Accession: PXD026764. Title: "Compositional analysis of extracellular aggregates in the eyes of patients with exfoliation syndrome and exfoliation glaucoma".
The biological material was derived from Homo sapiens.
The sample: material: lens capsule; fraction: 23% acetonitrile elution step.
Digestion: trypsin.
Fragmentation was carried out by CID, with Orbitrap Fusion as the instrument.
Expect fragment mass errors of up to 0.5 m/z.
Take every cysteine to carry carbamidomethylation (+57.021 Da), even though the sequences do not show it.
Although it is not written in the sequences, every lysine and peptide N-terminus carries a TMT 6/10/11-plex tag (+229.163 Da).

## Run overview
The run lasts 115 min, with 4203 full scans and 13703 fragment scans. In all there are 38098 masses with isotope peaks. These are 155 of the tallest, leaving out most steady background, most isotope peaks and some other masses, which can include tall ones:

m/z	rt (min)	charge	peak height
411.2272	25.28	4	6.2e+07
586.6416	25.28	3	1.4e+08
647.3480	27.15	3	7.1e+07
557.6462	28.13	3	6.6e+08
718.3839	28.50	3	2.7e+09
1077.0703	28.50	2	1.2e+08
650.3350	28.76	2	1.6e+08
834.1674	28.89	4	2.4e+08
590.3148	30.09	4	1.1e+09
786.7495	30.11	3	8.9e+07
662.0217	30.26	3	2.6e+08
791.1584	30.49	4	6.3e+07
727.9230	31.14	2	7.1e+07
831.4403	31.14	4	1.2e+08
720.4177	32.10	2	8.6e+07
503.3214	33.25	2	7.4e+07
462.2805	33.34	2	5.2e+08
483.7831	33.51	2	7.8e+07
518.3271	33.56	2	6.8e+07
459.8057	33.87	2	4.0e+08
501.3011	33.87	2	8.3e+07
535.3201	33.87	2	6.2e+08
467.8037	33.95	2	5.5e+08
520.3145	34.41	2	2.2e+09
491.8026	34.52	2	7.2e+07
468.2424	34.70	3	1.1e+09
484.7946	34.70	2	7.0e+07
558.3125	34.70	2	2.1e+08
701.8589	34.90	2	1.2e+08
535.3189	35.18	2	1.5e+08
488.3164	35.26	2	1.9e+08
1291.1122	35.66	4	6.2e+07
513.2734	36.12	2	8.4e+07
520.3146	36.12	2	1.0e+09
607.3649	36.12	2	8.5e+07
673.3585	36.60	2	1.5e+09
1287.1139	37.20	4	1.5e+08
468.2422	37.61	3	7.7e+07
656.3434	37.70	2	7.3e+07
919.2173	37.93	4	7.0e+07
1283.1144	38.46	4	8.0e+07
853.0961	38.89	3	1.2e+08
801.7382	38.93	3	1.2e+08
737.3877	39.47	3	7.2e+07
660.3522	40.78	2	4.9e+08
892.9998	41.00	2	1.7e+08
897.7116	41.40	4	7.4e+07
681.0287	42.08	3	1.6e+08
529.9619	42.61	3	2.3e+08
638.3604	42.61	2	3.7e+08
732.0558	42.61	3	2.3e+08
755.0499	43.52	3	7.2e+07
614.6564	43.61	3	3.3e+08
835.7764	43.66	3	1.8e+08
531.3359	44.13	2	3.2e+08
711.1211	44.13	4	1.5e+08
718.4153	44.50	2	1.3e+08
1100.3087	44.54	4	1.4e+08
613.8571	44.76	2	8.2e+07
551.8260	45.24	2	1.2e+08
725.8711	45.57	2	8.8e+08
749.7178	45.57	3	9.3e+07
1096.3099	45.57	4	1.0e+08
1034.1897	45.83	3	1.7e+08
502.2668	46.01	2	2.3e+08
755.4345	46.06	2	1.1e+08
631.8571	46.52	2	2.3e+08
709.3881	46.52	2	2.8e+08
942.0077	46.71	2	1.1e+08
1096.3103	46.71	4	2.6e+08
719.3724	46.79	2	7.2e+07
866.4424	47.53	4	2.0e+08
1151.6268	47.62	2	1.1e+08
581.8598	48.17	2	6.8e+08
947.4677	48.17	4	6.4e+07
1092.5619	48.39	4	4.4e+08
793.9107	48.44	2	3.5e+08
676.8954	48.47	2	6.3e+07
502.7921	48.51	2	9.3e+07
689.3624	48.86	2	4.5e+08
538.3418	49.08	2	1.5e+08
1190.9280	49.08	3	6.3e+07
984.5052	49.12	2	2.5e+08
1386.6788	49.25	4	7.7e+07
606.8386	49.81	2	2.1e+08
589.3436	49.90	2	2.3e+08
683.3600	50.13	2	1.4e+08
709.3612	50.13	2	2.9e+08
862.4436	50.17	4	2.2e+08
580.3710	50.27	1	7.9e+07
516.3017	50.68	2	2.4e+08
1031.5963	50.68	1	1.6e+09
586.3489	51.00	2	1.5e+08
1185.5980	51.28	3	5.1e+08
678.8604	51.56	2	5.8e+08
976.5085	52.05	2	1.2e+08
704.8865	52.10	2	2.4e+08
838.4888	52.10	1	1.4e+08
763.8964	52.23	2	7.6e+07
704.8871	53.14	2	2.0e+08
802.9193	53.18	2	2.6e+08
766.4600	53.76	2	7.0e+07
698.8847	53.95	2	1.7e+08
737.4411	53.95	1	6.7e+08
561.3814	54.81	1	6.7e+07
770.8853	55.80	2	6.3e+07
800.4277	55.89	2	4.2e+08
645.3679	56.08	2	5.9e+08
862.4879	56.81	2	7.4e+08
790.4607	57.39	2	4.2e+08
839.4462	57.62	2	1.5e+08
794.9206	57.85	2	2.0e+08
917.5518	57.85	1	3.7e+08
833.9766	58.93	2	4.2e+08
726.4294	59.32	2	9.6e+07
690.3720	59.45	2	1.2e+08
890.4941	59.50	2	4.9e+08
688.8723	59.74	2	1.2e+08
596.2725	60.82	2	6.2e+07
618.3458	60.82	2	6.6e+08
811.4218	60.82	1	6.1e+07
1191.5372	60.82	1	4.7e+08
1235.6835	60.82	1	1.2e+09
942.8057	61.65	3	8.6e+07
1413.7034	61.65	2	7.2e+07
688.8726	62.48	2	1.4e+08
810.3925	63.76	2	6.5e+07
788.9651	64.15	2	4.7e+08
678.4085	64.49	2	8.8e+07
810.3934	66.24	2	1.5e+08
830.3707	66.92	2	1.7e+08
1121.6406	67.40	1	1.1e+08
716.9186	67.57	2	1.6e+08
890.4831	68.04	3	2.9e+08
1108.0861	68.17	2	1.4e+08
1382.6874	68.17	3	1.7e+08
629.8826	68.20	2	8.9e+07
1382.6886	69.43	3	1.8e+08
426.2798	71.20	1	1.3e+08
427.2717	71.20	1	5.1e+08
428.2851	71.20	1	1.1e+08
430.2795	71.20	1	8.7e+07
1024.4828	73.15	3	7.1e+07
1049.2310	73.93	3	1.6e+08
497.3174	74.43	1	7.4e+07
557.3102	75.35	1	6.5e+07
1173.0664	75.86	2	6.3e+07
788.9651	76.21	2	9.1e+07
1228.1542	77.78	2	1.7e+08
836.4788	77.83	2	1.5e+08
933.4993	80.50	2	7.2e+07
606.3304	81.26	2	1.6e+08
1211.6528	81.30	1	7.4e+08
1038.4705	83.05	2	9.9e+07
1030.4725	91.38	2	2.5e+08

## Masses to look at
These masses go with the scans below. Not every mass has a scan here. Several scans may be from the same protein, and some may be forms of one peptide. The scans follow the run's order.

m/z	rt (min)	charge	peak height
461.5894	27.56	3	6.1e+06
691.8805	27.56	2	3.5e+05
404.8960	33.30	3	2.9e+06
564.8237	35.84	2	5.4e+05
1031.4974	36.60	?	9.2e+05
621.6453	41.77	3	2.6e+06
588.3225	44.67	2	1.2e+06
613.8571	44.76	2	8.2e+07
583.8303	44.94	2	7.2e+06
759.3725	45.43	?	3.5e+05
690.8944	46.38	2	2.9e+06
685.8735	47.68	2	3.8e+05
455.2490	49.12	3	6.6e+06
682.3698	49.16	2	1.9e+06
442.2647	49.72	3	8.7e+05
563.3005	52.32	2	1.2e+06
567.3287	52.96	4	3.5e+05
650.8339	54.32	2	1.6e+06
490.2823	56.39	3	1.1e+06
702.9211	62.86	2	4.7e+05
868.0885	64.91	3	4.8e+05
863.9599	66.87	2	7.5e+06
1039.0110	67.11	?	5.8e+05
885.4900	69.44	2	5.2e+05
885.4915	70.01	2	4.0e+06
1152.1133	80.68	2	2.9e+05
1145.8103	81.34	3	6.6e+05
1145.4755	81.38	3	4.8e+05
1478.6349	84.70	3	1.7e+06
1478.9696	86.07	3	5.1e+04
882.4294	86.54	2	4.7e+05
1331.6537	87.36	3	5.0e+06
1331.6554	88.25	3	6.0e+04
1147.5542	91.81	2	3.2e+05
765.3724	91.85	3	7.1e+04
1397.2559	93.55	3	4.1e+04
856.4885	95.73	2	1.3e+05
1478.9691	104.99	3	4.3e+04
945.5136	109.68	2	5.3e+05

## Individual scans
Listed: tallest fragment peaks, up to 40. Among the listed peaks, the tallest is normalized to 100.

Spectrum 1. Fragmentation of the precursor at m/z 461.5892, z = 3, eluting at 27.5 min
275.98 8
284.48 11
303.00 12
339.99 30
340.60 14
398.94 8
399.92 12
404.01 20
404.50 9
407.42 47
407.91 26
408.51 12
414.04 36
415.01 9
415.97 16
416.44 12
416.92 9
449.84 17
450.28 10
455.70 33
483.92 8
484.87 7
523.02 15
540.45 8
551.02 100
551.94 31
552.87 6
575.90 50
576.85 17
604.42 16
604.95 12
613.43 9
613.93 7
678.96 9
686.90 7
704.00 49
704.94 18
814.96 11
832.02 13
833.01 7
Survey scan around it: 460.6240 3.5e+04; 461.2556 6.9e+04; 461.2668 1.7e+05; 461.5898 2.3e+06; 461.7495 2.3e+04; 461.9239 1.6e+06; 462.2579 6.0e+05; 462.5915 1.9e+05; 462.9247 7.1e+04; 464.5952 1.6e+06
Fragment ions: 303.00: y2 +QR | 415.97: y3 +L | 575.90: y4 +C | 704.00: y5 +Q | 832.02: y6 +Q | 416.44: y6²⁺ | 414.04: b2 +LA | 551.02: b3 +H | 275.98: b3²⁺ | 678.96: b4 +Q | 339.99: b4²⁺ | 404.01: b5²⁺ +Q | 483.92: b6²⁺ +C | 540.45: b7²⁺ +L | 604.42: b8²⁺ +Q | 398.94: y3-NH3 | 686.90: y5-NH3 | 523.02: a3 | 455.70: parent-H2O³⁺ | 415.01: b2+i | 551.94: b3+i | 576.85: y4+i | 704.94: y5+i | 833.01: y6+i
Candidate peptides:
- LAHQQCLQR [0.99]
Source protein: Serine protease 56 (PRSS56, P0CW18)

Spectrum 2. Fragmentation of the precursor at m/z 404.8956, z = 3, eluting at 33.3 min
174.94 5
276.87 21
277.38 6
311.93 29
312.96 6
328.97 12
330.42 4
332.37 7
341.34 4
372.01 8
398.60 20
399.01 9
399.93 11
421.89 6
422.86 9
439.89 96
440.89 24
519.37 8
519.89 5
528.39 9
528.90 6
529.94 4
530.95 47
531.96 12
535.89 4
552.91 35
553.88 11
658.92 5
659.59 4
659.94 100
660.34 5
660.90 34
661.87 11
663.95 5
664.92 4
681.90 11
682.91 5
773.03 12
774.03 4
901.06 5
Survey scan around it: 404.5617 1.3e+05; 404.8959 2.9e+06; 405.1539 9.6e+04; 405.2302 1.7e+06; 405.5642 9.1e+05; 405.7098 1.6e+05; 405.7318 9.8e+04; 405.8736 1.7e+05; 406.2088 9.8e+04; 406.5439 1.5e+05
Fragment ions: 174.94: y1 +R | 311.93: y2 +H | 439.89: y3 +Q | 552.91: y4 +I | 276.87: y4²⁺ | 681.90: y5 +E | 341.34: y5²⁺ | 328.97: b1 +V | 399.93: b2 +A | 530.95: b3 +M | 659.94: b4 +E | 330.42: b4²⁺ | 773.03: b5 +I | 901.06: b6 +Q | 519.37: b7²⁺ +H | 421.89: y3-H2O | 422.86: y3-NH3 | 332.37: y5-H2O²⁺ | 372.01: a2 | 440.89: y3+i | 531.96: b3+i | 553.88: y4+i | 682.91: y5+i | 774.03: b5+i
Candidate peptides:
- VAMEIQHR [0.99]
Source protein: Serine protease 56 (PRSS56, P0CW18)

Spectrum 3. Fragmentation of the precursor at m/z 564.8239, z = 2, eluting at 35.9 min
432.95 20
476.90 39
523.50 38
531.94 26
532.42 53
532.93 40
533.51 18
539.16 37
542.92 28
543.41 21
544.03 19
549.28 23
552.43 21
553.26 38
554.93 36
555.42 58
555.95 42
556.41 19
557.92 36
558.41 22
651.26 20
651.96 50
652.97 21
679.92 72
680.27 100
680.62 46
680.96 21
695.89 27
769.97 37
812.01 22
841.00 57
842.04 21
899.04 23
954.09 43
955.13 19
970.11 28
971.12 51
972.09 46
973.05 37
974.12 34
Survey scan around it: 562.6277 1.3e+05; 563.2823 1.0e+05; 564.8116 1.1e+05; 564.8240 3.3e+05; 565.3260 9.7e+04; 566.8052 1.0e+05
Fragment ions: 554.93: y5 | 651.96: y6 +P | 812.01: y7 +C | 476.90: b2 +SC | 769.97: b5 +PPV | 841.00: b6 +A | 954.09: b7 +I | 555.42: parent-H2O²⁺ | 842.04: b6+i | 955.13: b7+i
Candidate peptides:
- SCPPVAIR [0.99]
Source protein: Carbohydrate sulfotransferase 7 (CHST7, Q9NS84)

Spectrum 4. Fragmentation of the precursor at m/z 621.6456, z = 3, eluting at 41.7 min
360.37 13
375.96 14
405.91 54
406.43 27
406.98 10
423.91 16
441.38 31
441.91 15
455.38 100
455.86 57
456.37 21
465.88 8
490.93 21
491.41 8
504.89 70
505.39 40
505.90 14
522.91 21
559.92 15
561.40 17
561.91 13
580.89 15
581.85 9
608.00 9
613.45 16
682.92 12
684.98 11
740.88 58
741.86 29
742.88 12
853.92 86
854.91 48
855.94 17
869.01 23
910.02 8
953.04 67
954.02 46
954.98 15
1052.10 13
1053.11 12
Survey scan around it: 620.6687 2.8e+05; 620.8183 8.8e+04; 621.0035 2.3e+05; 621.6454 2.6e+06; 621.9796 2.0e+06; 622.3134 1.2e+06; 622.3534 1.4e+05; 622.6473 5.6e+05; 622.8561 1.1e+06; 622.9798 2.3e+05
Fragment ions: 465.88: y3 +QYR | 580.89: y4 +D | 740.88: y5 +C | 853.92: y6 +I | 953.04: y7 +V | 1052.10: y8 +V | 423.91: b2 +GH | 522.91: b3 +V | 682.92: b4 +C | 910.02: b6 +QV | 455.38: b6²⁺ | 504.89: b7²⁺ +V | 561.40: b8²⁺ +I | 405.91: b5²⁺ or b2-H2O | 741.86: y5+i | 854.91: y6+i | 954.02: y7+i
Candidate peptides:
- GHVCQVVICDQYR [0.99]
Source protein: Divergent protein kinase domain 1B (DIPK1B, Q5VUD6)

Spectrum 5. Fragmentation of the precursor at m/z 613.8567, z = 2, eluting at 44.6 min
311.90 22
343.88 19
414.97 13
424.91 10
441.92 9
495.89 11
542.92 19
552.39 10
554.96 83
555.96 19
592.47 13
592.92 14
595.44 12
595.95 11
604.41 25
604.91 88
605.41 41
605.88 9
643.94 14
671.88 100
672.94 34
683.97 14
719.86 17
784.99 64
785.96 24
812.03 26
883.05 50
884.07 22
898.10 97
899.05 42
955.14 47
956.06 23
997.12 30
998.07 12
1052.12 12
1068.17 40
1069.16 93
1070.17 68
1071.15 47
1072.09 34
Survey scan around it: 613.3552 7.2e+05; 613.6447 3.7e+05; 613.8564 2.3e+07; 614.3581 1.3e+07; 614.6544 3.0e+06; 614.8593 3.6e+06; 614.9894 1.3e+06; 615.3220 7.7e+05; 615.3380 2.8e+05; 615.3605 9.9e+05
Fragment ions: 441.92: y4 | 554.96: y5 +L | 683.97: y6 +E | 812.03: y7 +Q | 883.05: y8 +A | 343.88: b1 +N | 414.97: b2 +A | 542.92: b3 +Q | 671.88: b4 +E | 784.99: b5 +L | 898.10: b6 +L | 955.14: b7 +G | 1052.12: b8 +P | 424.91: y4-NH3 | 643.94: a4 | 604.41: parent-H2O²⁺ | 555.96: y5+i | 672.94: b4+i | 785.96: b5+i | 884.07: y8+i | 899.05: b6+i | 956.06: b7+i
Candidate peptides:
- NAQELLGPR [0.99]
Source protein: Serine protease 56 (PRSS56, P0CW18)

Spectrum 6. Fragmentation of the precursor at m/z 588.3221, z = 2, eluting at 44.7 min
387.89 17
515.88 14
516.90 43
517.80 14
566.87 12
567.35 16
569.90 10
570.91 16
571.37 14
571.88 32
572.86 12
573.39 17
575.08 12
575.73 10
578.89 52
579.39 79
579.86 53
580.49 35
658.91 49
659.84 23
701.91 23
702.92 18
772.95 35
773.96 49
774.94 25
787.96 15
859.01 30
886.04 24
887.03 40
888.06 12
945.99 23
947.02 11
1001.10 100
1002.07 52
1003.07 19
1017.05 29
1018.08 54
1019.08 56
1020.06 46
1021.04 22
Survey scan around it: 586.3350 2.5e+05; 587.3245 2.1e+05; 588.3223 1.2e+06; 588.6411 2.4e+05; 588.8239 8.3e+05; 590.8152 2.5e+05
Fragment ions: 658.91: y5 | 787.96: y6 +Q[Deamidated] | 859.01: y7 +A | 387.89: b2 +SA | 516.90: b3 +Q[Deamidated] | 773.96: b5 +WA | 887.03: b6 +I | 1001.10: b7 +N | 578.89: parent-H2O²⁺ | 517.80: b3+i | 659.84: y5+i | 774.94: b5+i | 888.06: b6+i | 1002.07: b7+i
Candidate peptides:
- SAQ[Deamidated]WAINR [0.95]
Source protein: Serine protease 56 (PRSS56, P0CW18)

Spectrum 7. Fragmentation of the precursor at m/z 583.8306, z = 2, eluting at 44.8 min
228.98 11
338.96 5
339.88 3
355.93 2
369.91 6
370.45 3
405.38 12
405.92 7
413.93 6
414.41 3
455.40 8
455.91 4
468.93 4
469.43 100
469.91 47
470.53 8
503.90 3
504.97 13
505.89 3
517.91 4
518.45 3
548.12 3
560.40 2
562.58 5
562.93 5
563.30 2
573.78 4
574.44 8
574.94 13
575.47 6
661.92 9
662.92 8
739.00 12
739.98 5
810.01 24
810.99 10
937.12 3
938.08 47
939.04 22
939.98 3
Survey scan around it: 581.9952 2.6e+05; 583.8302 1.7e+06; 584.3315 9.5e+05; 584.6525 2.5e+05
Fragment ions: 228.98: y2 +PI | 661.92: y6 | 504.97: b2 +FQ | 739.00: b4 +PH | 810.01: b5 +A | 405.38: b5²⁺ | 938.08: b6 +Q | 469.43: b6²⁺ | 338.96: y3-H2O | 574.44: parent-H2O²⁺ | 505.89: b2+i | 739.98: b4+i | 810.99: b5+i | 939.04: b6+i
Candidate peptides:
- FQPHAQPI [0.85]
- something else [0.15]
Source protein: Papilin (PAPLN, O95428)

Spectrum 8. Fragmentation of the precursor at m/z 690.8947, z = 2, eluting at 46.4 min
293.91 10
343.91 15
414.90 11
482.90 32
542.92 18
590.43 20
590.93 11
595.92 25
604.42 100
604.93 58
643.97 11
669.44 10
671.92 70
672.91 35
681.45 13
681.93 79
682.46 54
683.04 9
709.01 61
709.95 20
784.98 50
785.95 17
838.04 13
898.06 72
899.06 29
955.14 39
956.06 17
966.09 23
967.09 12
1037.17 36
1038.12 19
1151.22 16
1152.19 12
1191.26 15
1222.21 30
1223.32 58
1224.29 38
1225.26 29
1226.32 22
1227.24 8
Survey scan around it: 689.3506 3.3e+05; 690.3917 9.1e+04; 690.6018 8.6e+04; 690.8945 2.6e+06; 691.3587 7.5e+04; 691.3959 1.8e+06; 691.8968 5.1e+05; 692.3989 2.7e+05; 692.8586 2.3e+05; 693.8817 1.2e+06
Relative to scan 5, the neutral mass is about 154.08 Da heavier. The peaks in common include scan 5's b1, b2, b3, b4, b5, b6 and b7. Moved by the same mass: scan 5's y4 to 595.92 (y6 here), y5 to 709.01 (y7 here), y6 to 838.04 (y8 here), y7 to 966.09 (y9 here), y8 to 1037.17 (y10 here).
Fragment ions: 482.90: y5 | 595.92: y6 +L | 709.01: y7 +L | 838.04: y8 +E | 966.09: y9 +Q | 1037.17: y10 +A | 343.91: b1 +N | 414.90: b2 +A | 542.92: b3 +Q | 671.92: b4 +E | 784.98: b5 +L | 898.06: b6 +L | 955.14: b7 +G | 604.42: b9²⁺ +PR | 1191.26: b9-NH3 | 643.97: a4 | 681.93: parent-H2O²⁺ | 682.46: parent-NH3²⁺ | 672.91: b4+i | 709.95: y7+i | 785.95: b5+i | 899.06: b6+i | 956.06: b7+i | 967.09: y9+i | 1038.12: y10+i
Candidate peptides:
- NAQELLGPRPG [0.99]
Source protein: Serine protease 56 (PRSS56, P0CW18)

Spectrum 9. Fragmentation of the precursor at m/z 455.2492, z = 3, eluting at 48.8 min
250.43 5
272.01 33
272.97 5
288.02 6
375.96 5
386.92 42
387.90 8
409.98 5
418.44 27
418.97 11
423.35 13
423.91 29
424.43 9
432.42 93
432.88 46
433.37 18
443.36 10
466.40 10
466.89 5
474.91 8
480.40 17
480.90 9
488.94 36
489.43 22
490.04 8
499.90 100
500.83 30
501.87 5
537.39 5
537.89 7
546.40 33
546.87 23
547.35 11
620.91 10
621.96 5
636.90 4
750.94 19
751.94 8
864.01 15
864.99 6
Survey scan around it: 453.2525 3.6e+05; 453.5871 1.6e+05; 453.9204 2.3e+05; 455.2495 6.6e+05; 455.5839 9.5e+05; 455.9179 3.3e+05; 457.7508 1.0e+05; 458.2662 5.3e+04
Fragment ions: 432.88: y7²⁺ | 250.43: b2²⁺ +RL | 386.92: b4²⁺ +LC | 480.90: y8-H2O²⁺
Candidate peptides:
- RLLCESSNR [0.90]
Source protein: Alsin (ALS2, Q96Q42)

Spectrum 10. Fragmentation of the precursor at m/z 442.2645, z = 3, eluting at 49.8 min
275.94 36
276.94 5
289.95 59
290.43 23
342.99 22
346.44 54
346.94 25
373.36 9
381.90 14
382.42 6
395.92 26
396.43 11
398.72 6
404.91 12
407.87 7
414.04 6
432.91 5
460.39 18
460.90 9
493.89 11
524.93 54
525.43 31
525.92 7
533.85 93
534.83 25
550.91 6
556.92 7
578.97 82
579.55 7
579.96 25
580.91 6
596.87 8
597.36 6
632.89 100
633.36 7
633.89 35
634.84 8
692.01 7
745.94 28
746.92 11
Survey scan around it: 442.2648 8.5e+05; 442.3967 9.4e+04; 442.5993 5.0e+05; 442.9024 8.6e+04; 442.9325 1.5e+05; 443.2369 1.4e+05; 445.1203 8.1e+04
Fragment ions: 275.94: y2 +TR | 404.91: y3 +E | 533.85: y4 +E | 632.89: y5 +V | 745.94: y6 +L | 373.36: y6²⁺ | 342.99: b1 +I | 578.97: b3 +VH | 289.95: b3²⁺ | 692.01: b4 +L | 346.44: b4²⁺ | 395.92: b5²⁺ +V | 460.39: b6²⁺ +E | 524.93: b7²⁺ +E | 432.91: y7-H2O²⁺ | 414.04: a2 | 550.91: a3 | 534.83: y4+i | 746.92: y6+i
Candidate peptides:
- IVHLVEETR [0.95]
Source protein: Inactive carboxypeptidase-like protein X2 (CPXM2, Q8N436)

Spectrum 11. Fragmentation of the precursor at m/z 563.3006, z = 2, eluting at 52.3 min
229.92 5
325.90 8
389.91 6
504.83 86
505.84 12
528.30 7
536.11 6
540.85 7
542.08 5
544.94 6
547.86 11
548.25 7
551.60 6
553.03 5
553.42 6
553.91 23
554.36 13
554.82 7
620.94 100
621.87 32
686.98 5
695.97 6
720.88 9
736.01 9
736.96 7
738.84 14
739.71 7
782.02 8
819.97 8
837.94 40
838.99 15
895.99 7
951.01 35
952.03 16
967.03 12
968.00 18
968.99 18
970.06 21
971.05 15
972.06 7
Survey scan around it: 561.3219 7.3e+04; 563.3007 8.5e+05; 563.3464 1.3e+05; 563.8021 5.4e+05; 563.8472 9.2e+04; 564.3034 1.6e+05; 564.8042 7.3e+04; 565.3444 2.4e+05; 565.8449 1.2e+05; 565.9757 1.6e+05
Fragment ions: 620.94: y5 | 736.01: y6 +D | 389.91: b1 +C | 504.83: b2 +D | 738.84: b4 +FS | 837.94: b5 +V | 951.01: b6 +L | 720.88: b4-H2O | 819.97: b5-H2O | 553.91: parent-H2O²⁺ | 505.84: b2+i | 621.87: y5+i | 739.71: b4+i | 838.99: b5+i | 952.03: b6+i
Candidate peptides:
- CDFSVLR [0.90]
Source protein: Carbohydrate sulfotransferase 7 (CHST7, Q9NS84)

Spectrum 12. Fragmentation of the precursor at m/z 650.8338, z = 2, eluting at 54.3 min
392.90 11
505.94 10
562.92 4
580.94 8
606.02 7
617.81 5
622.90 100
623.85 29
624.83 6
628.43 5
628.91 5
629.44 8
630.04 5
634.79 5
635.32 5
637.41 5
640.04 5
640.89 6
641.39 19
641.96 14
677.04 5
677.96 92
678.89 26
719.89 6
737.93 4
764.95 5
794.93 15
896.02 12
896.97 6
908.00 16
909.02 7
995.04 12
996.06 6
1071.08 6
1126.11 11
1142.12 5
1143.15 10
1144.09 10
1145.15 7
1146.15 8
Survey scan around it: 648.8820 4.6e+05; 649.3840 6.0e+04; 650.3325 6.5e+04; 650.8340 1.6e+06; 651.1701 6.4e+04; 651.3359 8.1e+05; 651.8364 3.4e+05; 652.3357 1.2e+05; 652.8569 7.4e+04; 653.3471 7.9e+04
Fragment ions: 622.90: y5 | 737.93: y6 +D | 794.93: y7 +G | 908.00: y8 +I | 392.90: b1 +Y | 505.94: b2 +I | 562.92: b3 +G | 677.96: b4 +D | 764.95: b5 +S | 896.02: b6 +M | 995.04: b7 +V | 1126.11: b8 +M | 719.89: y6-H2O | 641.39: parent-H2O²⁺ | 623.85: y5+i | 678.89: b4+i | 896.97: b6+i | 909.02: y8+i | 996.06: b7+i
Candidate peptides:
- YIGDSMVMR [0.95]
Source protein: Leucine-rich repeat LGI family member 4 (LGI4, Q8N135)

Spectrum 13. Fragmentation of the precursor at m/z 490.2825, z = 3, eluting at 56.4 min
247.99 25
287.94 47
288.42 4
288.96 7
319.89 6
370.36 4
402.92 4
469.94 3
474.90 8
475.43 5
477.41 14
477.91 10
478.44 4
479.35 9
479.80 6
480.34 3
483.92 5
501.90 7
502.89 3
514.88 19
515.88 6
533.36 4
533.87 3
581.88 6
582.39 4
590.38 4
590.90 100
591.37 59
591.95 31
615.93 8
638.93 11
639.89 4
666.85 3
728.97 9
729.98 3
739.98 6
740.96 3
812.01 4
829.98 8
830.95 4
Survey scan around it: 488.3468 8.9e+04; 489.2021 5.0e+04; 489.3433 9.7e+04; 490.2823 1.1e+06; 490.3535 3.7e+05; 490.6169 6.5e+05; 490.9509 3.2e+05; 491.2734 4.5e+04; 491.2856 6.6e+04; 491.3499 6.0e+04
Fragment ions: 287.94: y2 +LR | 402.92: y3 +D | 501.90: y4 +V | 638.93: y5 +H | 319.89: y5²⁺ | 739.98: y6 +T | 370.36: y6²⁺ | 477.41: y8²⁺ +TL | 514.88: b3 +GLD | 615.93: b4 +T | 728.97: b5 +L | 590.90: b9²⁺ | 502.89: y4+i | 515.88: b3+i | 639.89: y5+i | 729.98: b5+i | 740.96: y6+i
Candidate peptides:
- GLDTLTHVDLR [0.99]
Source protein: Leucine-rich repeat LGI family member 4 (LGI4, Q8N135)

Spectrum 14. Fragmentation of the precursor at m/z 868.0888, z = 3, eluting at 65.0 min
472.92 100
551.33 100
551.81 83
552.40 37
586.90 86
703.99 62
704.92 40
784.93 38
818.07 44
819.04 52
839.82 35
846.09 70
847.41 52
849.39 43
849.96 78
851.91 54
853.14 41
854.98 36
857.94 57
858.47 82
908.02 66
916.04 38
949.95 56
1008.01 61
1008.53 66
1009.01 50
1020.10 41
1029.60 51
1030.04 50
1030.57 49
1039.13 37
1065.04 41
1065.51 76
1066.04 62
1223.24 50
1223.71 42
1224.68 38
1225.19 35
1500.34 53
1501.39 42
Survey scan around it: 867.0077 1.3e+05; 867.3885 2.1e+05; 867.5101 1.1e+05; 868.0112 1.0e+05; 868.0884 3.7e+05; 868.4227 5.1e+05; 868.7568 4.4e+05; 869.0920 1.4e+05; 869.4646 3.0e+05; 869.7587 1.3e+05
Fragment ions: 472.92: y2 +PK | 703.99: y4 +CA | 908.02: y6 +GF | 1039.13: y7 +M | 1500.34: y11 | 1008.53: y15²⁺ | 1066.04: y16²⁺ +N[Deamidated] | 586.90: b3 +IEN[Deamidated] | 847.41: b12²⁺ | 949.95: b14²⁺ +GF | 1029.60: b15²⁺ +C | 1065.04: b16²⁺ +A | 1501.39: y11+i
Candidate peptides:
- IEN[Deamidated]RFPDEATCMGFCAPK [0.85]
- something else [0.15]
Source protein: Tissue factor pathway inhibitor 2 (TFPI2, P48307)

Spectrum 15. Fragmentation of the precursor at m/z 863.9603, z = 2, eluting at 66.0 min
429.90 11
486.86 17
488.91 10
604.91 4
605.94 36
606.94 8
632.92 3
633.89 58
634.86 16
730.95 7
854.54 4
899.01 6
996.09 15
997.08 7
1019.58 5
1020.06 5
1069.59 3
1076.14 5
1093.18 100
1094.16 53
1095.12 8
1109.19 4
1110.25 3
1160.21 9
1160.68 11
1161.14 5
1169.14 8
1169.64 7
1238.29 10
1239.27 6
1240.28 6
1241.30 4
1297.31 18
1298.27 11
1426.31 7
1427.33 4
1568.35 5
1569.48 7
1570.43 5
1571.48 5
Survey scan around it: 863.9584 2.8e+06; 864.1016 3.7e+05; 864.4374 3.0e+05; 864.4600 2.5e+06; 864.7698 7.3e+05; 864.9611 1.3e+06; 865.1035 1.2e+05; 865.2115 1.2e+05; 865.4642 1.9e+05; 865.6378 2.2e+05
Fragment ions: 488.91: y3 +WQR | 899.01: y7 | 1093.18: y9 +PP | 1240.28: y10 +F | 1297.31: y11 +G | 1426.31: y12 +E | 429.90: b2 +AE | 486.86: b3 +G | 633.89: b4 +F | 1109.19: b9 | 1238.29: b10 +E | 1076.14: y9-NH3 | 605.94: a4 | 996.09: y8 or b8 | 854.54: parent-H2O²⁺ | 634.86: b4+i | 1094.16: y9+i | 1110.25: b9+i | 1239.27: b10+i | 1241.30: y10+i | 1298.27: y11+i | 1427.33: y12+i
Candidate peptides:
- AEGFPPPAIEWQR [0.99]
Source protein: Papilin (PAPLN, O95428)

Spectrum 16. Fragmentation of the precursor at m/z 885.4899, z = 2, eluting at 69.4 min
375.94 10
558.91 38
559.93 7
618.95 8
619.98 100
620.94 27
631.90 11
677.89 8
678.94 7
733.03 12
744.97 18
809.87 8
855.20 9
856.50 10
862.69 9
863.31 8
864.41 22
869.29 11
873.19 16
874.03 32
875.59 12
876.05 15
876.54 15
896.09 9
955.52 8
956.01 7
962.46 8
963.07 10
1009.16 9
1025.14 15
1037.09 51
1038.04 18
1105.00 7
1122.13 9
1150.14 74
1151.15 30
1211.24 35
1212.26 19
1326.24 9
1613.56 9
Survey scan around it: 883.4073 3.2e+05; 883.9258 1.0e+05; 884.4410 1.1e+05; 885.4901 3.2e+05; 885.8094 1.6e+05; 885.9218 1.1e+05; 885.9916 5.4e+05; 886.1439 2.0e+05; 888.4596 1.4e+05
Fragment ions: 375.94: y1 +K | 619.98: y3 +PF | 733.03: y4 +I | 896.09: y5 +Y | 1025.14: y6 +E | 1211.24: y8 +GE | 1326.24: y9 +D | 558.91: b3 +TID | 744.97: b5 +GE | 874.03: b6 +E | 1037.09: b7 +Y | 1150.14: b8 +I | 1009.16: a7 | 876.05: parent-H2O²⁺ | 559.93: b3+i | 620.94: y3+i | 1038.04: b7+i | 1151.15: b8+i | 1212.26: y8+i
Candidate peptides:
- TIDGEEYIPFK [0.99]
Source protein: Glutathione peroxidase 3 (GPX3, P22352)

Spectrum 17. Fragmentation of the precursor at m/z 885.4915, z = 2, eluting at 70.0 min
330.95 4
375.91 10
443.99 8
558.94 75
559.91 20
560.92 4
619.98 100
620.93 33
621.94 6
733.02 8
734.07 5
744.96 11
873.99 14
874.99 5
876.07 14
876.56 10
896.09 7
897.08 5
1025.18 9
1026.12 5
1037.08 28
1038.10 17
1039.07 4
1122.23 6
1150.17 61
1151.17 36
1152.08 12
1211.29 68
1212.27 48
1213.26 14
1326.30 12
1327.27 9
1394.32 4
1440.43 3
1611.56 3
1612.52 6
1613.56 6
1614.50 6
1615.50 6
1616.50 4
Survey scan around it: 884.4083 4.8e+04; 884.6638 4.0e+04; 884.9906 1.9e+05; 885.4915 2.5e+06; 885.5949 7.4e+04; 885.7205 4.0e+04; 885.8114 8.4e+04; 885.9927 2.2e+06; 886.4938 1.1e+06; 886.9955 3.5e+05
The same precursor as scan 16. Shared peaks include that scan's b8, y1, y3, y4, y5, y6, y8 and y9.
Fragment ions: 375.91: y1 +K | 619.98: y3 +PF | 733.02: y4 +I | 896.09: y5 +Y | 1025.18: y6 +E | 1211.29: y8 +GE | 1326.30: y9 +D | 330.95: b1 +T | 443.99: b2 +I | 558.94: b3 +D | 744.96: b5 +GE | 873.99: b6 +E | 1037.08: b7 +Y | 1150.17: b8 +I | 1394.32: b10 +PF | 1122.23: a8 | 876.07: parent-H2O²⁺ | 559.91: b3+i | 620.93: y3+i | 874.99: b6+i | 897.08: y5+i | 1026.12: y6+i | 1038.10: b7+i | 1151.17: b8+i | 1212.27: y8+i | 1327.27: y9+i
Candidate peptides:
- TIDGEEYIPFK [0.99]
Source protein: Glutathione peroxidase 3 (GPX3, P22352)

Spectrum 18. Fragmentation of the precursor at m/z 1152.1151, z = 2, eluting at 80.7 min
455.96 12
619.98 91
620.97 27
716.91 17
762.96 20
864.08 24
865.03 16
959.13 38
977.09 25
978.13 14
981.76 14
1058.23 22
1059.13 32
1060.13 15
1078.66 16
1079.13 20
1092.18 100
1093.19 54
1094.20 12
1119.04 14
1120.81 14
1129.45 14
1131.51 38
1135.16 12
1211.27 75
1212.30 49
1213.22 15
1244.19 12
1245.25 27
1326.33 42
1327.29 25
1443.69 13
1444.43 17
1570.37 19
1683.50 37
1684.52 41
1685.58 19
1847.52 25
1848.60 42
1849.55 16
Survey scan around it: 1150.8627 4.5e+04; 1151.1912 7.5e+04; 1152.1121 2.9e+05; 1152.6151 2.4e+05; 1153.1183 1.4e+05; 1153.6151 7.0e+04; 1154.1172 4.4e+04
Fragment ions: 619.98: y3 +PFK | 1211.27: y8 | 1326.33: y9 +D | 762.96: b5 | 864.08: b6 +T | 977.09: b7 +I | 1092.18: b8 +D | 1570.37: b12 | 1683.50: b13 +I | 959.13: b7-H2O | 620.97: y3+i | 865.03: b6+i | 978.13: b7+i | 1093.19: b8+i | 1212.30: y8+i | 1327.29: y9+i | 1684.52: b13+i
Candidate peptides:
- EYGALTIDGEEYIPFK [0.45]
- something else [0.55]
Source protein: Glutathione peroxidase 3 (GPX3, P22352), if the peptide is right

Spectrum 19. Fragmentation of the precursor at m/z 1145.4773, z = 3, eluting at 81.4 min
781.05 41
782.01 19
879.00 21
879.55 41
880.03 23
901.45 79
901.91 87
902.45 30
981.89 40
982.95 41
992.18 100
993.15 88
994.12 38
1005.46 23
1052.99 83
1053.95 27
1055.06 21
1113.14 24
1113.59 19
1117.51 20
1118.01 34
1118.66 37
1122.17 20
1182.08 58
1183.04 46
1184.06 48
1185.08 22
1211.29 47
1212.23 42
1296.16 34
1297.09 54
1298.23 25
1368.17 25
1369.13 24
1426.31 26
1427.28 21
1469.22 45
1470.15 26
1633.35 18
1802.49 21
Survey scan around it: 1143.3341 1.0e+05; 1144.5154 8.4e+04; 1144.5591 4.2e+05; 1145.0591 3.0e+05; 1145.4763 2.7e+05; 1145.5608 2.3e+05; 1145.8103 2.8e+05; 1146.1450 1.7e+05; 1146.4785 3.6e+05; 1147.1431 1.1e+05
Fragment ions: 981.89: y7 | 1052.99: y8 +A | 1182.08: y9 +E | 1368.17: y10 +W | 1469.22: y11 +T | 1802.49: b14 | 901.91: b14²⁺ | 982.95: b15²⁺ +Y | 879.00: b6-NH3 | 1118.01: b17-H2O²⁺ | 1053.95: y8+i | 1183.04: y9+i | 1369.13: y10+i | 1470.15: y11+i
Candidate peptides:
- Q[Deamidated]FLYGGCEGNANNFYTWEACDDACWR [0.25]
- QFLYGGCEGN[Deamidated]ANNFYTWEACDDACWR [0.20]
- QFLYGGCEGNAN[Deamidated]NFYTWEACDDACWR [0.15]
- QFLYGGCEGNANN[Deamidated]FYTWEACDDACWR [0.15]
- something else [0.25]
Source protein: Tissue factor pathway inhibitor 2 (TFPI2, P48307), if the peptide is right

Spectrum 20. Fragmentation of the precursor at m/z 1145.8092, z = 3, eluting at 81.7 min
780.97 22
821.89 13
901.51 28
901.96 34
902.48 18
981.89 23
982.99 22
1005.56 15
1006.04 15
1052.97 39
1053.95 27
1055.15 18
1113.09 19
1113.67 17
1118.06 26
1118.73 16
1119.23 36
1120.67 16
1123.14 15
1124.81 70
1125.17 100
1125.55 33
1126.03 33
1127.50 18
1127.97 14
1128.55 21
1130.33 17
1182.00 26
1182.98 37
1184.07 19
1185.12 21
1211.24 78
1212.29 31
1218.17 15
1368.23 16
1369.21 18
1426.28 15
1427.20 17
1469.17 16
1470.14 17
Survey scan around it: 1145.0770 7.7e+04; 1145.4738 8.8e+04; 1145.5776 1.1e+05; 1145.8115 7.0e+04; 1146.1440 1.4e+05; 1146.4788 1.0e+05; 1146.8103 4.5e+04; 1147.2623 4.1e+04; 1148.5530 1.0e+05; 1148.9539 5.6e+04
Fragment ions: 821.89: y6 | 981.89: y7 +C | 1052.97: y8 +A | 1182.00: y9 +E | 1368.23: y10 +W | 1469.17: y11 +T | 1125.55: y18²⁺ | 780.97: b4 | 1427.20: b11 | 901.96: b14²⁺ +NNF | 1053.95: y8+i | 1470.14: y11+i
Candidate peptides:
- QFLYGGCEGN[Deamidated]ANNFYTWEACDDACWR as its M+1 isotope [0.25]
- QFLYGGCEGNAN[Deamidated]NFYTWEACDDACWR as its M+1 isotope [0.25]
- something else [0.50]
Source protein: Tissue factor pathway inhibitor 2 (TFPI2, P48307), if the peptide is right

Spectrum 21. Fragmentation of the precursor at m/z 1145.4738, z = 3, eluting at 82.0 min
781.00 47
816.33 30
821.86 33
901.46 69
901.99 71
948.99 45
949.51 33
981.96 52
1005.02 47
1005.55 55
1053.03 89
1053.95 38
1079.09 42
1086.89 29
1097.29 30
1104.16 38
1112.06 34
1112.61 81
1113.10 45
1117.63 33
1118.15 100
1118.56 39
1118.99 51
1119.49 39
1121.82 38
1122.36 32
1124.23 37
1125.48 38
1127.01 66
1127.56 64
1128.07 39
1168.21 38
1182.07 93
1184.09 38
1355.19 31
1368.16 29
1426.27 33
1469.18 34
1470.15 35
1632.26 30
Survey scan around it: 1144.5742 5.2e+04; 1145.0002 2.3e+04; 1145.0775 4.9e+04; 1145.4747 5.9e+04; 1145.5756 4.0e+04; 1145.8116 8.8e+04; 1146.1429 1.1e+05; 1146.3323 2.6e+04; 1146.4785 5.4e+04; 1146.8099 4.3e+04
Fragment ions: 821.86: y6 | 981.96: y7 +C | 1053.03: y8 +A | 1182.07: y9 +E | 1368.16: y10 +W | 1469.18: y11 +T | 1632.26: y12 +Y | 816.33: y12²⁺ | 1097.29: y17²⁺ | 1125.48: y18²⁺ +G | 901.99: b14²⁺ | 1127.01: b17²⁺ +YTW | 1053.95: y8+i | 1470.15: y11+i
Candidate peptides:
- Q[Deamidated]FLYGGCEGNANNFYTWEACDDACWR [0.25]
- QFLYGGCEGNAN[Deamidated]NFYTWEACDDACWR [0.25]
- QFLYGGCEGNANN[Deamidated]FYTWEACDDACWR [0.15]
- QFLYGGCEGN[Deamidated]ANNFYTWEACDDACWR [0.15]
- something else [0.20]
Source protein: Tissue factor pathway inhibitor 2 (TFPI2, P48307), if the peptide is right

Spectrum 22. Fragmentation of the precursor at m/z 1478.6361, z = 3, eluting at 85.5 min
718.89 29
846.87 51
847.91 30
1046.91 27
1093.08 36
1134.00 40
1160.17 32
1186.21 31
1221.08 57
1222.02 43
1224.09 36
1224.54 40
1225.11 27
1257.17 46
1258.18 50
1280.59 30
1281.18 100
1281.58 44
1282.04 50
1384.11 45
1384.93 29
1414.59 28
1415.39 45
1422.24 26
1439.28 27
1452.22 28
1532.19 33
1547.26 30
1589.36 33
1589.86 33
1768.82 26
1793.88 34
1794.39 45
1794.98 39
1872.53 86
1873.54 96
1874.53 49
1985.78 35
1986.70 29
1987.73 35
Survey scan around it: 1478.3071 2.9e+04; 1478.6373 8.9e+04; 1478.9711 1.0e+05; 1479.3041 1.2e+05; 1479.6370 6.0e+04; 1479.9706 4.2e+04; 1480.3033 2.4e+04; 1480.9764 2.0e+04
Fragment ions: 1046.91: y8 | 1134.00: y9 +S | 1221.08: y10 +S | 1384.11: y11 +Y | 1547.26: y12 +Y | 1160.17: y19²⁺ | 1224.54: y20²⁺ +Q | 1281.18: y21²⁺ +L | 1793.88: y30²⁺ | 718.89: b4 | 1186.21: b8 | 1257.17: b9 +A | 1872.53: b14 | 1985.78: b15 +L | 1093.08: b17²⁺ +QA | 1222.02: y10+i | 1384.93: y11+i | 1873.54: b14+i | 1986.70: b15+i
Candidate peptides:
- DCVDQPELANCDLILQAQLCGNEYYSSFCCASCSR as its M+1 isotope [0.85]
- something else [0.15]
Source protein: Papilin (PAPLN, O95428)

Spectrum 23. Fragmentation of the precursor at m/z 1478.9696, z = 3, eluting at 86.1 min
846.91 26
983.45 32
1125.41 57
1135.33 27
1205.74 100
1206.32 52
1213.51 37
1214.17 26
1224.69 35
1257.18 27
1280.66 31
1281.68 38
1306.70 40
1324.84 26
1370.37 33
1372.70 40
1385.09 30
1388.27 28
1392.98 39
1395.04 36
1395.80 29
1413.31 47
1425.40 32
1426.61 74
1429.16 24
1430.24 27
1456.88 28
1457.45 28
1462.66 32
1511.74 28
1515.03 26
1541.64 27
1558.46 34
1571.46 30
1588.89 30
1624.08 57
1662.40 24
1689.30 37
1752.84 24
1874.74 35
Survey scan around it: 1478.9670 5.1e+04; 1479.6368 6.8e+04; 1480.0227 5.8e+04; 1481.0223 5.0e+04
Fragment ions: 1125.41: y18²⁺ | 1224.69: y20²⁺ +QA | 1588.89: y26²⁺ | 1624.08: y27²⁺ +A | 1213.51: b19²⁺ | 1385.09: y23-H2O²⁺ | 1370.37: b22-H2O²⁺
Candidate peptides:
- DCVDQPELANCDLILQAQLCGNEYYSSFCCASCSR as its M+2 isotope [0.45]
- DCVDQPELANCDLILQAQLCGN[Deamidated]EYYSSFCCASCSR as its M+1 isotope [0.05]
- DCVDQPELAN[Deamidated]CDLILQAQLCGNEYYSSFCCASCSR as its M+1 isotope [0.05]
- something else [0.45]
Source protein: Papilin (PAPLN, O95428), if the peptide is right

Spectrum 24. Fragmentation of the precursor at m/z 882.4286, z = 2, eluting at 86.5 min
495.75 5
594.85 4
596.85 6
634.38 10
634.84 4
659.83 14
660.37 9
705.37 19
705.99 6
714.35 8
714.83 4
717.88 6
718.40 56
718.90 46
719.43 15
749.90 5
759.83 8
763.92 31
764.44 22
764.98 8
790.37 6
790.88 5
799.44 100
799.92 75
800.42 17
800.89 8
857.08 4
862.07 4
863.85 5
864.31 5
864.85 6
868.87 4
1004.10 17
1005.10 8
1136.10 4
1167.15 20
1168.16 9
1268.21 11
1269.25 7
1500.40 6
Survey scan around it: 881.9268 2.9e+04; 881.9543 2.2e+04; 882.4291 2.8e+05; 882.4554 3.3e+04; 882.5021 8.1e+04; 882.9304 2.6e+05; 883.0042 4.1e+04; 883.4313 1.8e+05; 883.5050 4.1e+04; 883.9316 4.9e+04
Fragment ions: 495.75: y4 | 596.85: y5 +T | 1136.10: y10 | 857.08: b7 | 1004.10: b8 +F | 1167.15: b9 +Y | 1268.21: b10 +T | 1005.10: b8+i | 1168.16: b9+i | 1269.25: b10+i
Candidate peptides:
- VAVEDGGFYTCVAF [0.90]
Source protein: Papilin (PAPLN, O95428)

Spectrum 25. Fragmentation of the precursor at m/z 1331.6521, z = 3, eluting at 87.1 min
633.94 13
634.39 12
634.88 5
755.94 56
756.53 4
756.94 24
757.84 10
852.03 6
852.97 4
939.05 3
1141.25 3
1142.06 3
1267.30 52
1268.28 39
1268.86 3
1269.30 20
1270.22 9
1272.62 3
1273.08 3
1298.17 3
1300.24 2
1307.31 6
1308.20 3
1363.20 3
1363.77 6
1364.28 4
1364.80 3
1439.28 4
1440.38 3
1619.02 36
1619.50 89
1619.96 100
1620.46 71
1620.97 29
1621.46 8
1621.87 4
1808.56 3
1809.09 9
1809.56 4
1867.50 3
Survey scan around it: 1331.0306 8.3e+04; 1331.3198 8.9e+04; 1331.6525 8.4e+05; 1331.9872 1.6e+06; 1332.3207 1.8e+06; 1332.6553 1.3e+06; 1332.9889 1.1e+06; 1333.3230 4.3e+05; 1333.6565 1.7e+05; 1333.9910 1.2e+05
Fragment ions: 755.94: y7 | 1267.30: y10 +PGK | 633.94: y10²⁺ | 852.03: b5 | 939.05: b6 +S | 1141.25: b8 +SD | 1439.28: b12 | 1619.50: b27²⁺ | 852.97: b5+i | 1142.06: b8+i | 1268.28: y10+i
Candidate peptides:
- SVYCISSDGAGIQEAVEEAECAGLPGKPPAIQAC [0.60]
- something else [0.40]
Source protein: Papilin (PAPLN, O95428), if the peptide is right

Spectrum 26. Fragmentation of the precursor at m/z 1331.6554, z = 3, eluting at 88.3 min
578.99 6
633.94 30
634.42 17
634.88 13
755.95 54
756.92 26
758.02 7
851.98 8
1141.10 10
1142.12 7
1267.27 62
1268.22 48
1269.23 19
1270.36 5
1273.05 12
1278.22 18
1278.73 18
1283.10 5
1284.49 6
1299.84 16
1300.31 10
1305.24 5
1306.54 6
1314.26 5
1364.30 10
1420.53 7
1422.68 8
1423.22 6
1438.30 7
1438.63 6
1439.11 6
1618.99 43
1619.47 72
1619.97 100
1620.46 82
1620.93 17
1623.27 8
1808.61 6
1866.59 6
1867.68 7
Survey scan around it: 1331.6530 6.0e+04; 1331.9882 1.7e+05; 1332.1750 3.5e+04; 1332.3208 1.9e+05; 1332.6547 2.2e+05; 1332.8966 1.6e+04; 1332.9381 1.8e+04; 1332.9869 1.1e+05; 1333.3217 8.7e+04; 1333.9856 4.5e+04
Fragment ions: 755.95: y7 | 1267.27: y10 +PGK | 633.94: y10²⁺ | 578.99: b3 +SVY | 851.98: b5 +CI | 1141.10: b8 +SSD | 1866.59: b16 | 1278.73: b22²⁺ | 1619.47: b27²⁺ | 1808.61: b31²⁺ | 1420.53: y12-NH3 | 756.92: y7+i | 1142.12: b8+i | 1268.22: y10+i | 1867.68: b16+i
Candidate peptides:
- SVYCISSDGAGIQEAVEEAECAGLPGKPPAIQAC [0.90]
Source protein: Papilin (PAPLN, O95428)

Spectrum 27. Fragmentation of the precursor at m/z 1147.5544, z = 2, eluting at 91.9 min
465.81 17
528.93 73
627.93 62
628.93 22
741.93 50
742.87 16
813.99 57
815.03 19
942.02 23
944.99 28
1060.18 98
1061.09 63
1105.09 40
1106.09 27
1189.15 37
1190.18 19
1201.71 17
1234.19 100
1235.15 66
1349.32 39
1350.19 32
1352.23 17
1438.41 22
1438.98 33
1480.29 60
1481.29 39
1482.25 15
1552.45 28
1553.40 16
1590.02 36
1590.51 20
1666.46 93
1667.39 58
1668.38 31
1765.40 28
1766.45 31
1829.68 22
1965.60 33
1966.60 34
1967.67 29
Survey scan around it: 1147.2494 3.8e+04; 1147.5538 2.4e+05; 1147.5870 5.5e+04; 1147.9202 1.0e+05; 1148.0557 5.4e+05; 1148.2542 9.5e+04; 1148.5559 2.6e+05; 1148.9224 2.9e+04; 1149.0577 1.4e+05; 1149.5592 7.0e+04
Fragment ions: 465.81: y3 +YQR | 741.93: y5 +YI | 942.02: y7 +AE | 1105.09: y8 +Y | 1234.19: y9 +E | 1349.32: y10 +D | 1480.29: y11 +M | 1666.46: y12 +W | 1765.40: y13 +V | 1965.60: y15 +AE | 528.93: b3 +VAE | 627.93: b4 +V | 813.99: b5 +W | 1060.18: b7 +MD | 1189.15: b8 +E | 1352.23: b9 +Y | 1552.45: b11 +AE | 628.93: b4+i | 742.87: y5+i | 815.03: b5+i | 1061.09: b7+i | 1106.09: y8+i | 1190.18: b8+i | 1235.15: y9+i | 1350.19: y10+i | 1481.29: y11+i | 1553.40: b11+i | 1667.39: y12+i | 1766.45: y13+i | 1966.60: y15+i
Candidate peptides:
- VAEVWMDEYAEYIYQR [0.99]
Source protein: Polypeptide N-acetylgalactosaminyltransferase 10 (GALNT10, Q86SR1)

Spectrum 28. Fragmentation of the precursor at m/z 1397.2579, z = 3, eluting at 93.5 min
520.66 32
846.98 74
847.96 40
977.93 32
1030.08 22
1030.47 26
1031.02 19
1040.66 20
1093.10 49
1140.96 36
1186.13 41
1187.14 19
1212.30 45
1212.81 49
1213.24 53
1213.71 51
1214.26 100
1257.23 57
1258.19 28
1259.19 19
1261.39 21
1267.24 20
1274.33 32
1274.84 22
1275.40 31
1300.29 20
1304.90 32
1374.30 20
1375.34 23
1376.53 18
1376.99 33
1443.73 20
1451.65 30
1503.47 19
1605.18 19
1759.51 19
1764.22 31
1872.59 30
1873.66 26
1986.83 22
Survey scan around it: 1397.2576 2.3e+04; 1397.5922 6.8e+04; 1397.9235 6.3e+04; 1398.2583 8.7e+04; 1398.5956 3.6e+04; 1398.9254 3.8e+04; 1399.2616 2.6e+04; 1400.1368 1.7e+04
Fragment ions: 977.93: y8 | 1140.96: y9 +Y | 1764.22: y14 | 846.98: b5 | 1186.13: b8 +PEL | 1257.23: b9 +A | 1759.51: b13 | 1872.59: b14 +I | 1093.10: b17²⁺ +LQA | 1213.24: b19²⁺ +QL | 1443.73: b23²⁺ | 1503.47: a11 | 847.96: b5+i | 1187.14: b8+i | 1258.19: b9+i | 1873.66: b14+i
Candidate peptides:
- DCVDQPELANCDLILQAQLCGNEYYSSFCCASC [0.90]
Source protein: Papilin (PAPLN, O95428)

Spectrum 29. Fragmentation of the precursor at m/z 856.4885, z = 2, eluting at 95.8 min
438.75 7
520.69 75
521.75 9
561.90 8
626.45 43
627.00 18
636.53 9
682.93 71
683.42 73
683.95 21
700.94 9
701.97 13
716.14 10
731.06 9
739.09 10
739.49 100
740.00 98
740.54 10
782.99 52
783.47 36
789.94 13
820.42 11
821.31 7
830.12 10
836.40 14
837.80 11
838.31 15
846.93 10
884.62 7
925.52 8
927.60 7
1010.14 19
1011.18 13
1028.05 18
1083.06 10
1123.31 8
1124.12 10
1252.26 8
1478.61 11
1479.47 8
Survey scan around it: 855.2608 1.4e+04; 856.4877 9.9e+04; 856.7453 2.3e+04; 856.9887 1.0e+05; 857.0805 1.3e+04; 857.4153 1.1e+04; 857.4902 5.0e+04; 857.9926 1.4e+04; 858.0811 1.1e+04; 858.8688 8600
Fragment ions: 701.97: y6 | 700.94: b5 | 1010.14: b8 +PLV | 1123.31: b9 +I | 1252.26: b10 +E | 1478.61: b12 +LI | 682.93: b5-H2O | 1479.47: b12+i
Candidate peptides:
- GPTSEPLVIELISQ [0.75]
- something else [0.25]
Source protein: Papilin (PAPLN, O95428), if the peptide is right

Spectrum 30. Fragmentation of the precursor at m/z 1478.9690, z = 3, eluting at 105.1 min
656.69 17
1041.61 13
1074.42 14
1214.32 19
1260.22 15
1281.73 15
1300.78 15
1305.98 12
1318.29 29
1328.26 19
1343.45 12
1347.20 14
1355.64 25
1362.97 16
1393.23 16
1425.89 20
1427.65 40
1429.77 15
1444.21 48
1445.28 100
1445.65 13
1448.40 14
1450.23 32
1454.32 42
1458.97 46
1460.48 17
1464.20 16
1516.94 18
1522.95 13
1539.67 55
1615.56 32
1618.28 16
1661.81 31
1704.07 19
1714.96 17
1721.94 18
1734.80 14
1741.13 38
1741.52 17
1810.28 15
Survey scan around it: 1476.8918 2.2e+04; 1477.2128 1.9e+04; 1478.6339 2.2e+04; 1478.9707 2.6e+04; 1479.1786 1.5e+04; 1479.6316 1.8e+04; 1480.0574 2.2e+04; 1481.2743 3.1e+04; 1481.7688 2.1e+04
Fragment ions: 1074.42: b7 | 1214.32: b19²⁺ | 1444.21: b23²⁺ | 1355.64: b10-NH3 | 1516.94: b24-H2O²⁺
Candidate peptides:
- DCVDQ[Deamidated]PELANCDLILQAQLCGNEYYSSFCCASCSR as its M+1 isotope [0.15]
- DCVDQPELAN[Deamidated]CDLILQAQLCGNEYYSSFCCASCSR as its M+1 isotope [0.15]
- DCVDQPELANCDLILQAQLCGN[Deamidated]EYYSSFCCASCSR as its M+1 isotope [0.10]
- DCVDQPELANCDLILQ[Deamidated]AQLCGNEYYSSFCCASCSR as its M+1 isotope [0.05]
- something else [0.55]
Source protein: Papilin (PAPLN, O95428), if the peptide is right

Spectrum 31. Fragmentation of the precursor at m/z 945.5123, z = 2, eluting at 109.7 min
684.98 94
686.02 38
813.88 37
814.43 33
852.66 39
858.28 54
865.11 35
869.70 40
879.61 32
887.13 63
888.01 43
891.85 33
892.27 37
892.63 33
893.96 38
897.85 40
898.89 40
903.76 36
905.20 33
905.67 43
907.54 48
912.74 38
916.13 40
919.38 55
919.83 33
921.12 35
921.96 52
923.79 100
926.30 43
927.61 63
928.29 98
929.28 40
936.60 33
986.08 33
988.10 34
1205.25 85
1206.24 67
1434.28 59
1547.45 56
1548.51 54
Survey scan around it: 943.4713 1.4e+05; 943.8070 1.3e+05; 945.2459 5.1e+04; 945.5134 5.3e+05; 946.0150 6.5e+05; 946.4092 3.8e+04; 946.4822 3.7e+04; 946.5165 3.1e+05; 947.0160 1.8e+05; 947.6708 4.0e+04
Fragment ions: 1205.25: y11 | 1434.28: y14 +GGD | 1547.45: y15 +I | 684.98: b5 | 887.13: b7 +MA | 936.60: parent-H2O²⁺ | 686.02: b5+i | 888.01: b7+i | 1206.24: y11+i | 1548.51: y15+i
Candidate peptides:
- IIGGDMAVLSEAELSR [0.90]
Source protein: Papilin (PAPLN, O95428)

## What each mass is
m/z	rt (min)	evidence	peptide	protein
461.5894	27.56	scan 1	LAHQQCLQR	PRSS56
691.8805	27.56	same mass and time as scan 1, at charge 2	LAHQQCLQR	PRSS56
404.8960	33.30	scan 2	VAMEIQHR	PRSS56
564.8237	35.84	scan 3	SCPPVAIR	CHST7
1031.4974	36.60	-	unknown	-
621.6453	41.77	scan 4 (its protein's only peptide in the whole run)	GHVCQVVICDQYR	DIPK1B (rests on one peptide)
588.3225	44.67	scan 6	SAQ[Deamidated]WAINR	PRSS56
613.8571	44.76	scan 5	NAQELLGPR	PRSS56
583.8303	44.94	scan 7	FQPHAQPI	PAPLN
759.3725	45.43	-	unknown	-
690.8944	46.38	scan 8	NAQELLGPRPG	PRSS56
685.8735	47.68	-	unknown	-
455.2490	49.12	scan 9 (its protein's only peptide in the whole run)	RLLCESSNR	ALS2 (rests on one peptide)
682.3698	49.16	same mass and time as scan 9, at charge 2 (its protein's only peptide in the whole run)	RLLCESSNR	ALS2 (rests on one peptide)
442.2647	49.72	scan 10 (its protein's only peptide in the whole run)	IVHLVEETR	CPXM2 (rests on one peptide)
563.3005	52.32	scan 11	CDFSVLR	CHST7
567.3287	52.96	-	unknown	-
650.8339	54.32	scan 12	YIGDSMVMR	LGI4
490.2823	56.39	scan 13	GLDTLTHVDLR	LGI4
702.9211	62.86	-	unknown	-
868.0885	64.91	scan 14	IEN[Deamidated]RFPDEATCMGFCAPK	TFPI2
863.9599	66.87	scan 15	AEGFPPPAIEWQR	PAPLN
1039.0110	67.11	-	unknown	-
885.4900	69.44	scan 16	TIDGEEYIPFK	GPX3
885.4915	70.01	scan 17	TIDGEEYIPFK	GPX3
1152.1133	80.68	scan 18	EYGALTIDGEEYIPFK (only a guess)	GPX3, if the peptide is right
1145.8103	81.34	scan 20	QFLYGGCEGN[Deamidated]ANNFYTWEACDDACWR as its M+1 isotope (only a guess)	TFPI2, if the peptide is right
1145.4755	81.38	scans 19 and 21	Q[Deamidated]FLYGGCEGNANNFYTWEACDDACWR (only a guess)	TFPI2, if the peptide is right
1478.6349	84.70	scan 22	DCVDQPELANCDLILQAQLCGNEYYSSFCCASCSR as its M+1 isotope	PAPLN
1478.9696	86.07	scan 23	DCVDQPELANCDLILQAQLCGNEYYSSFCCASCSR as its M+2 isotope (only a guess)	PAPLN, if the peptide is right
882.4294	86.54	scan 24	VAVEDGGFYTCVAF	PAPLN
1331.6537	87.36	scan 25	SVYCISSDGAGIQEAVEEAECAGLPGKPPAIQAC (uncertain)	PAPLN, if the peptide is right
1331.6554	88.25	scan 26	SVYCISSDGAGIQEAVEEAECAGLPGKPPAIQAC	PAPLN
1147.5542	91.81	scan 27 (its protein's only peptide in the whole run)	VAEVWMDEYAEYIYQR	GALNT10 (rests on one peptide)
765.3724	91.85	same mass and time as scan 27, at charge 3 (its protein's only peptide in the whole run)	VAEVWMDEYAEYIYQR	GALNT10 (rests on one peptide)
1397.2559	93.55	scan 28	DCVDQPELANCDLILQAQLCGNEYYSSFCCASC	PAPLN
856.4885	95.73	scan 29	GPTSEPLVIELISQ (uncertain)	PAPLN, if the peptide is right
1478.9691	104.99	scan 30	DCVDQ[Deamidated]PELANCDLILQAQLCGNEYYSSFCCASCSR as its M+1 isotope (only a guess)	PAPLN, if the peptide is right
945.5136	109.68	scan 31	IIGGDMAVLSEAELSR	PAPLN

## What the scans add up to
- Scans 1, 2, 5, 6 and 8: 5 peptides of Serine protease 56 (PRSS56, P0CW18). These scans cover residues 48-63, 383-391 and 410-420 of its 603 residues.
- Scans 3 and 11: 2 peptides of Carbohydrate sulfotransferase 7 (CHST7, Q9NS84). These scans cover residues 163-169 and 228-235 of its 486 residues.
- Scans 7, 15, 22, 24, 26, 28 and 31: 7 peptides of Papilin (PAPLN, O95428). These scans cover residues 386-419, 994-1009, 1067-1079, 1102-1115 and 1234-1276 of its 1278 residues. Scans 23, 25, 29 and 30 may belong here too.
- Scans 12 and 13: 2 peptides of Leucine-rich repeat LGI family member 4 (LGI4, Q8N135). These scans cover residues 146-156 and 428-436 of its 537 residues.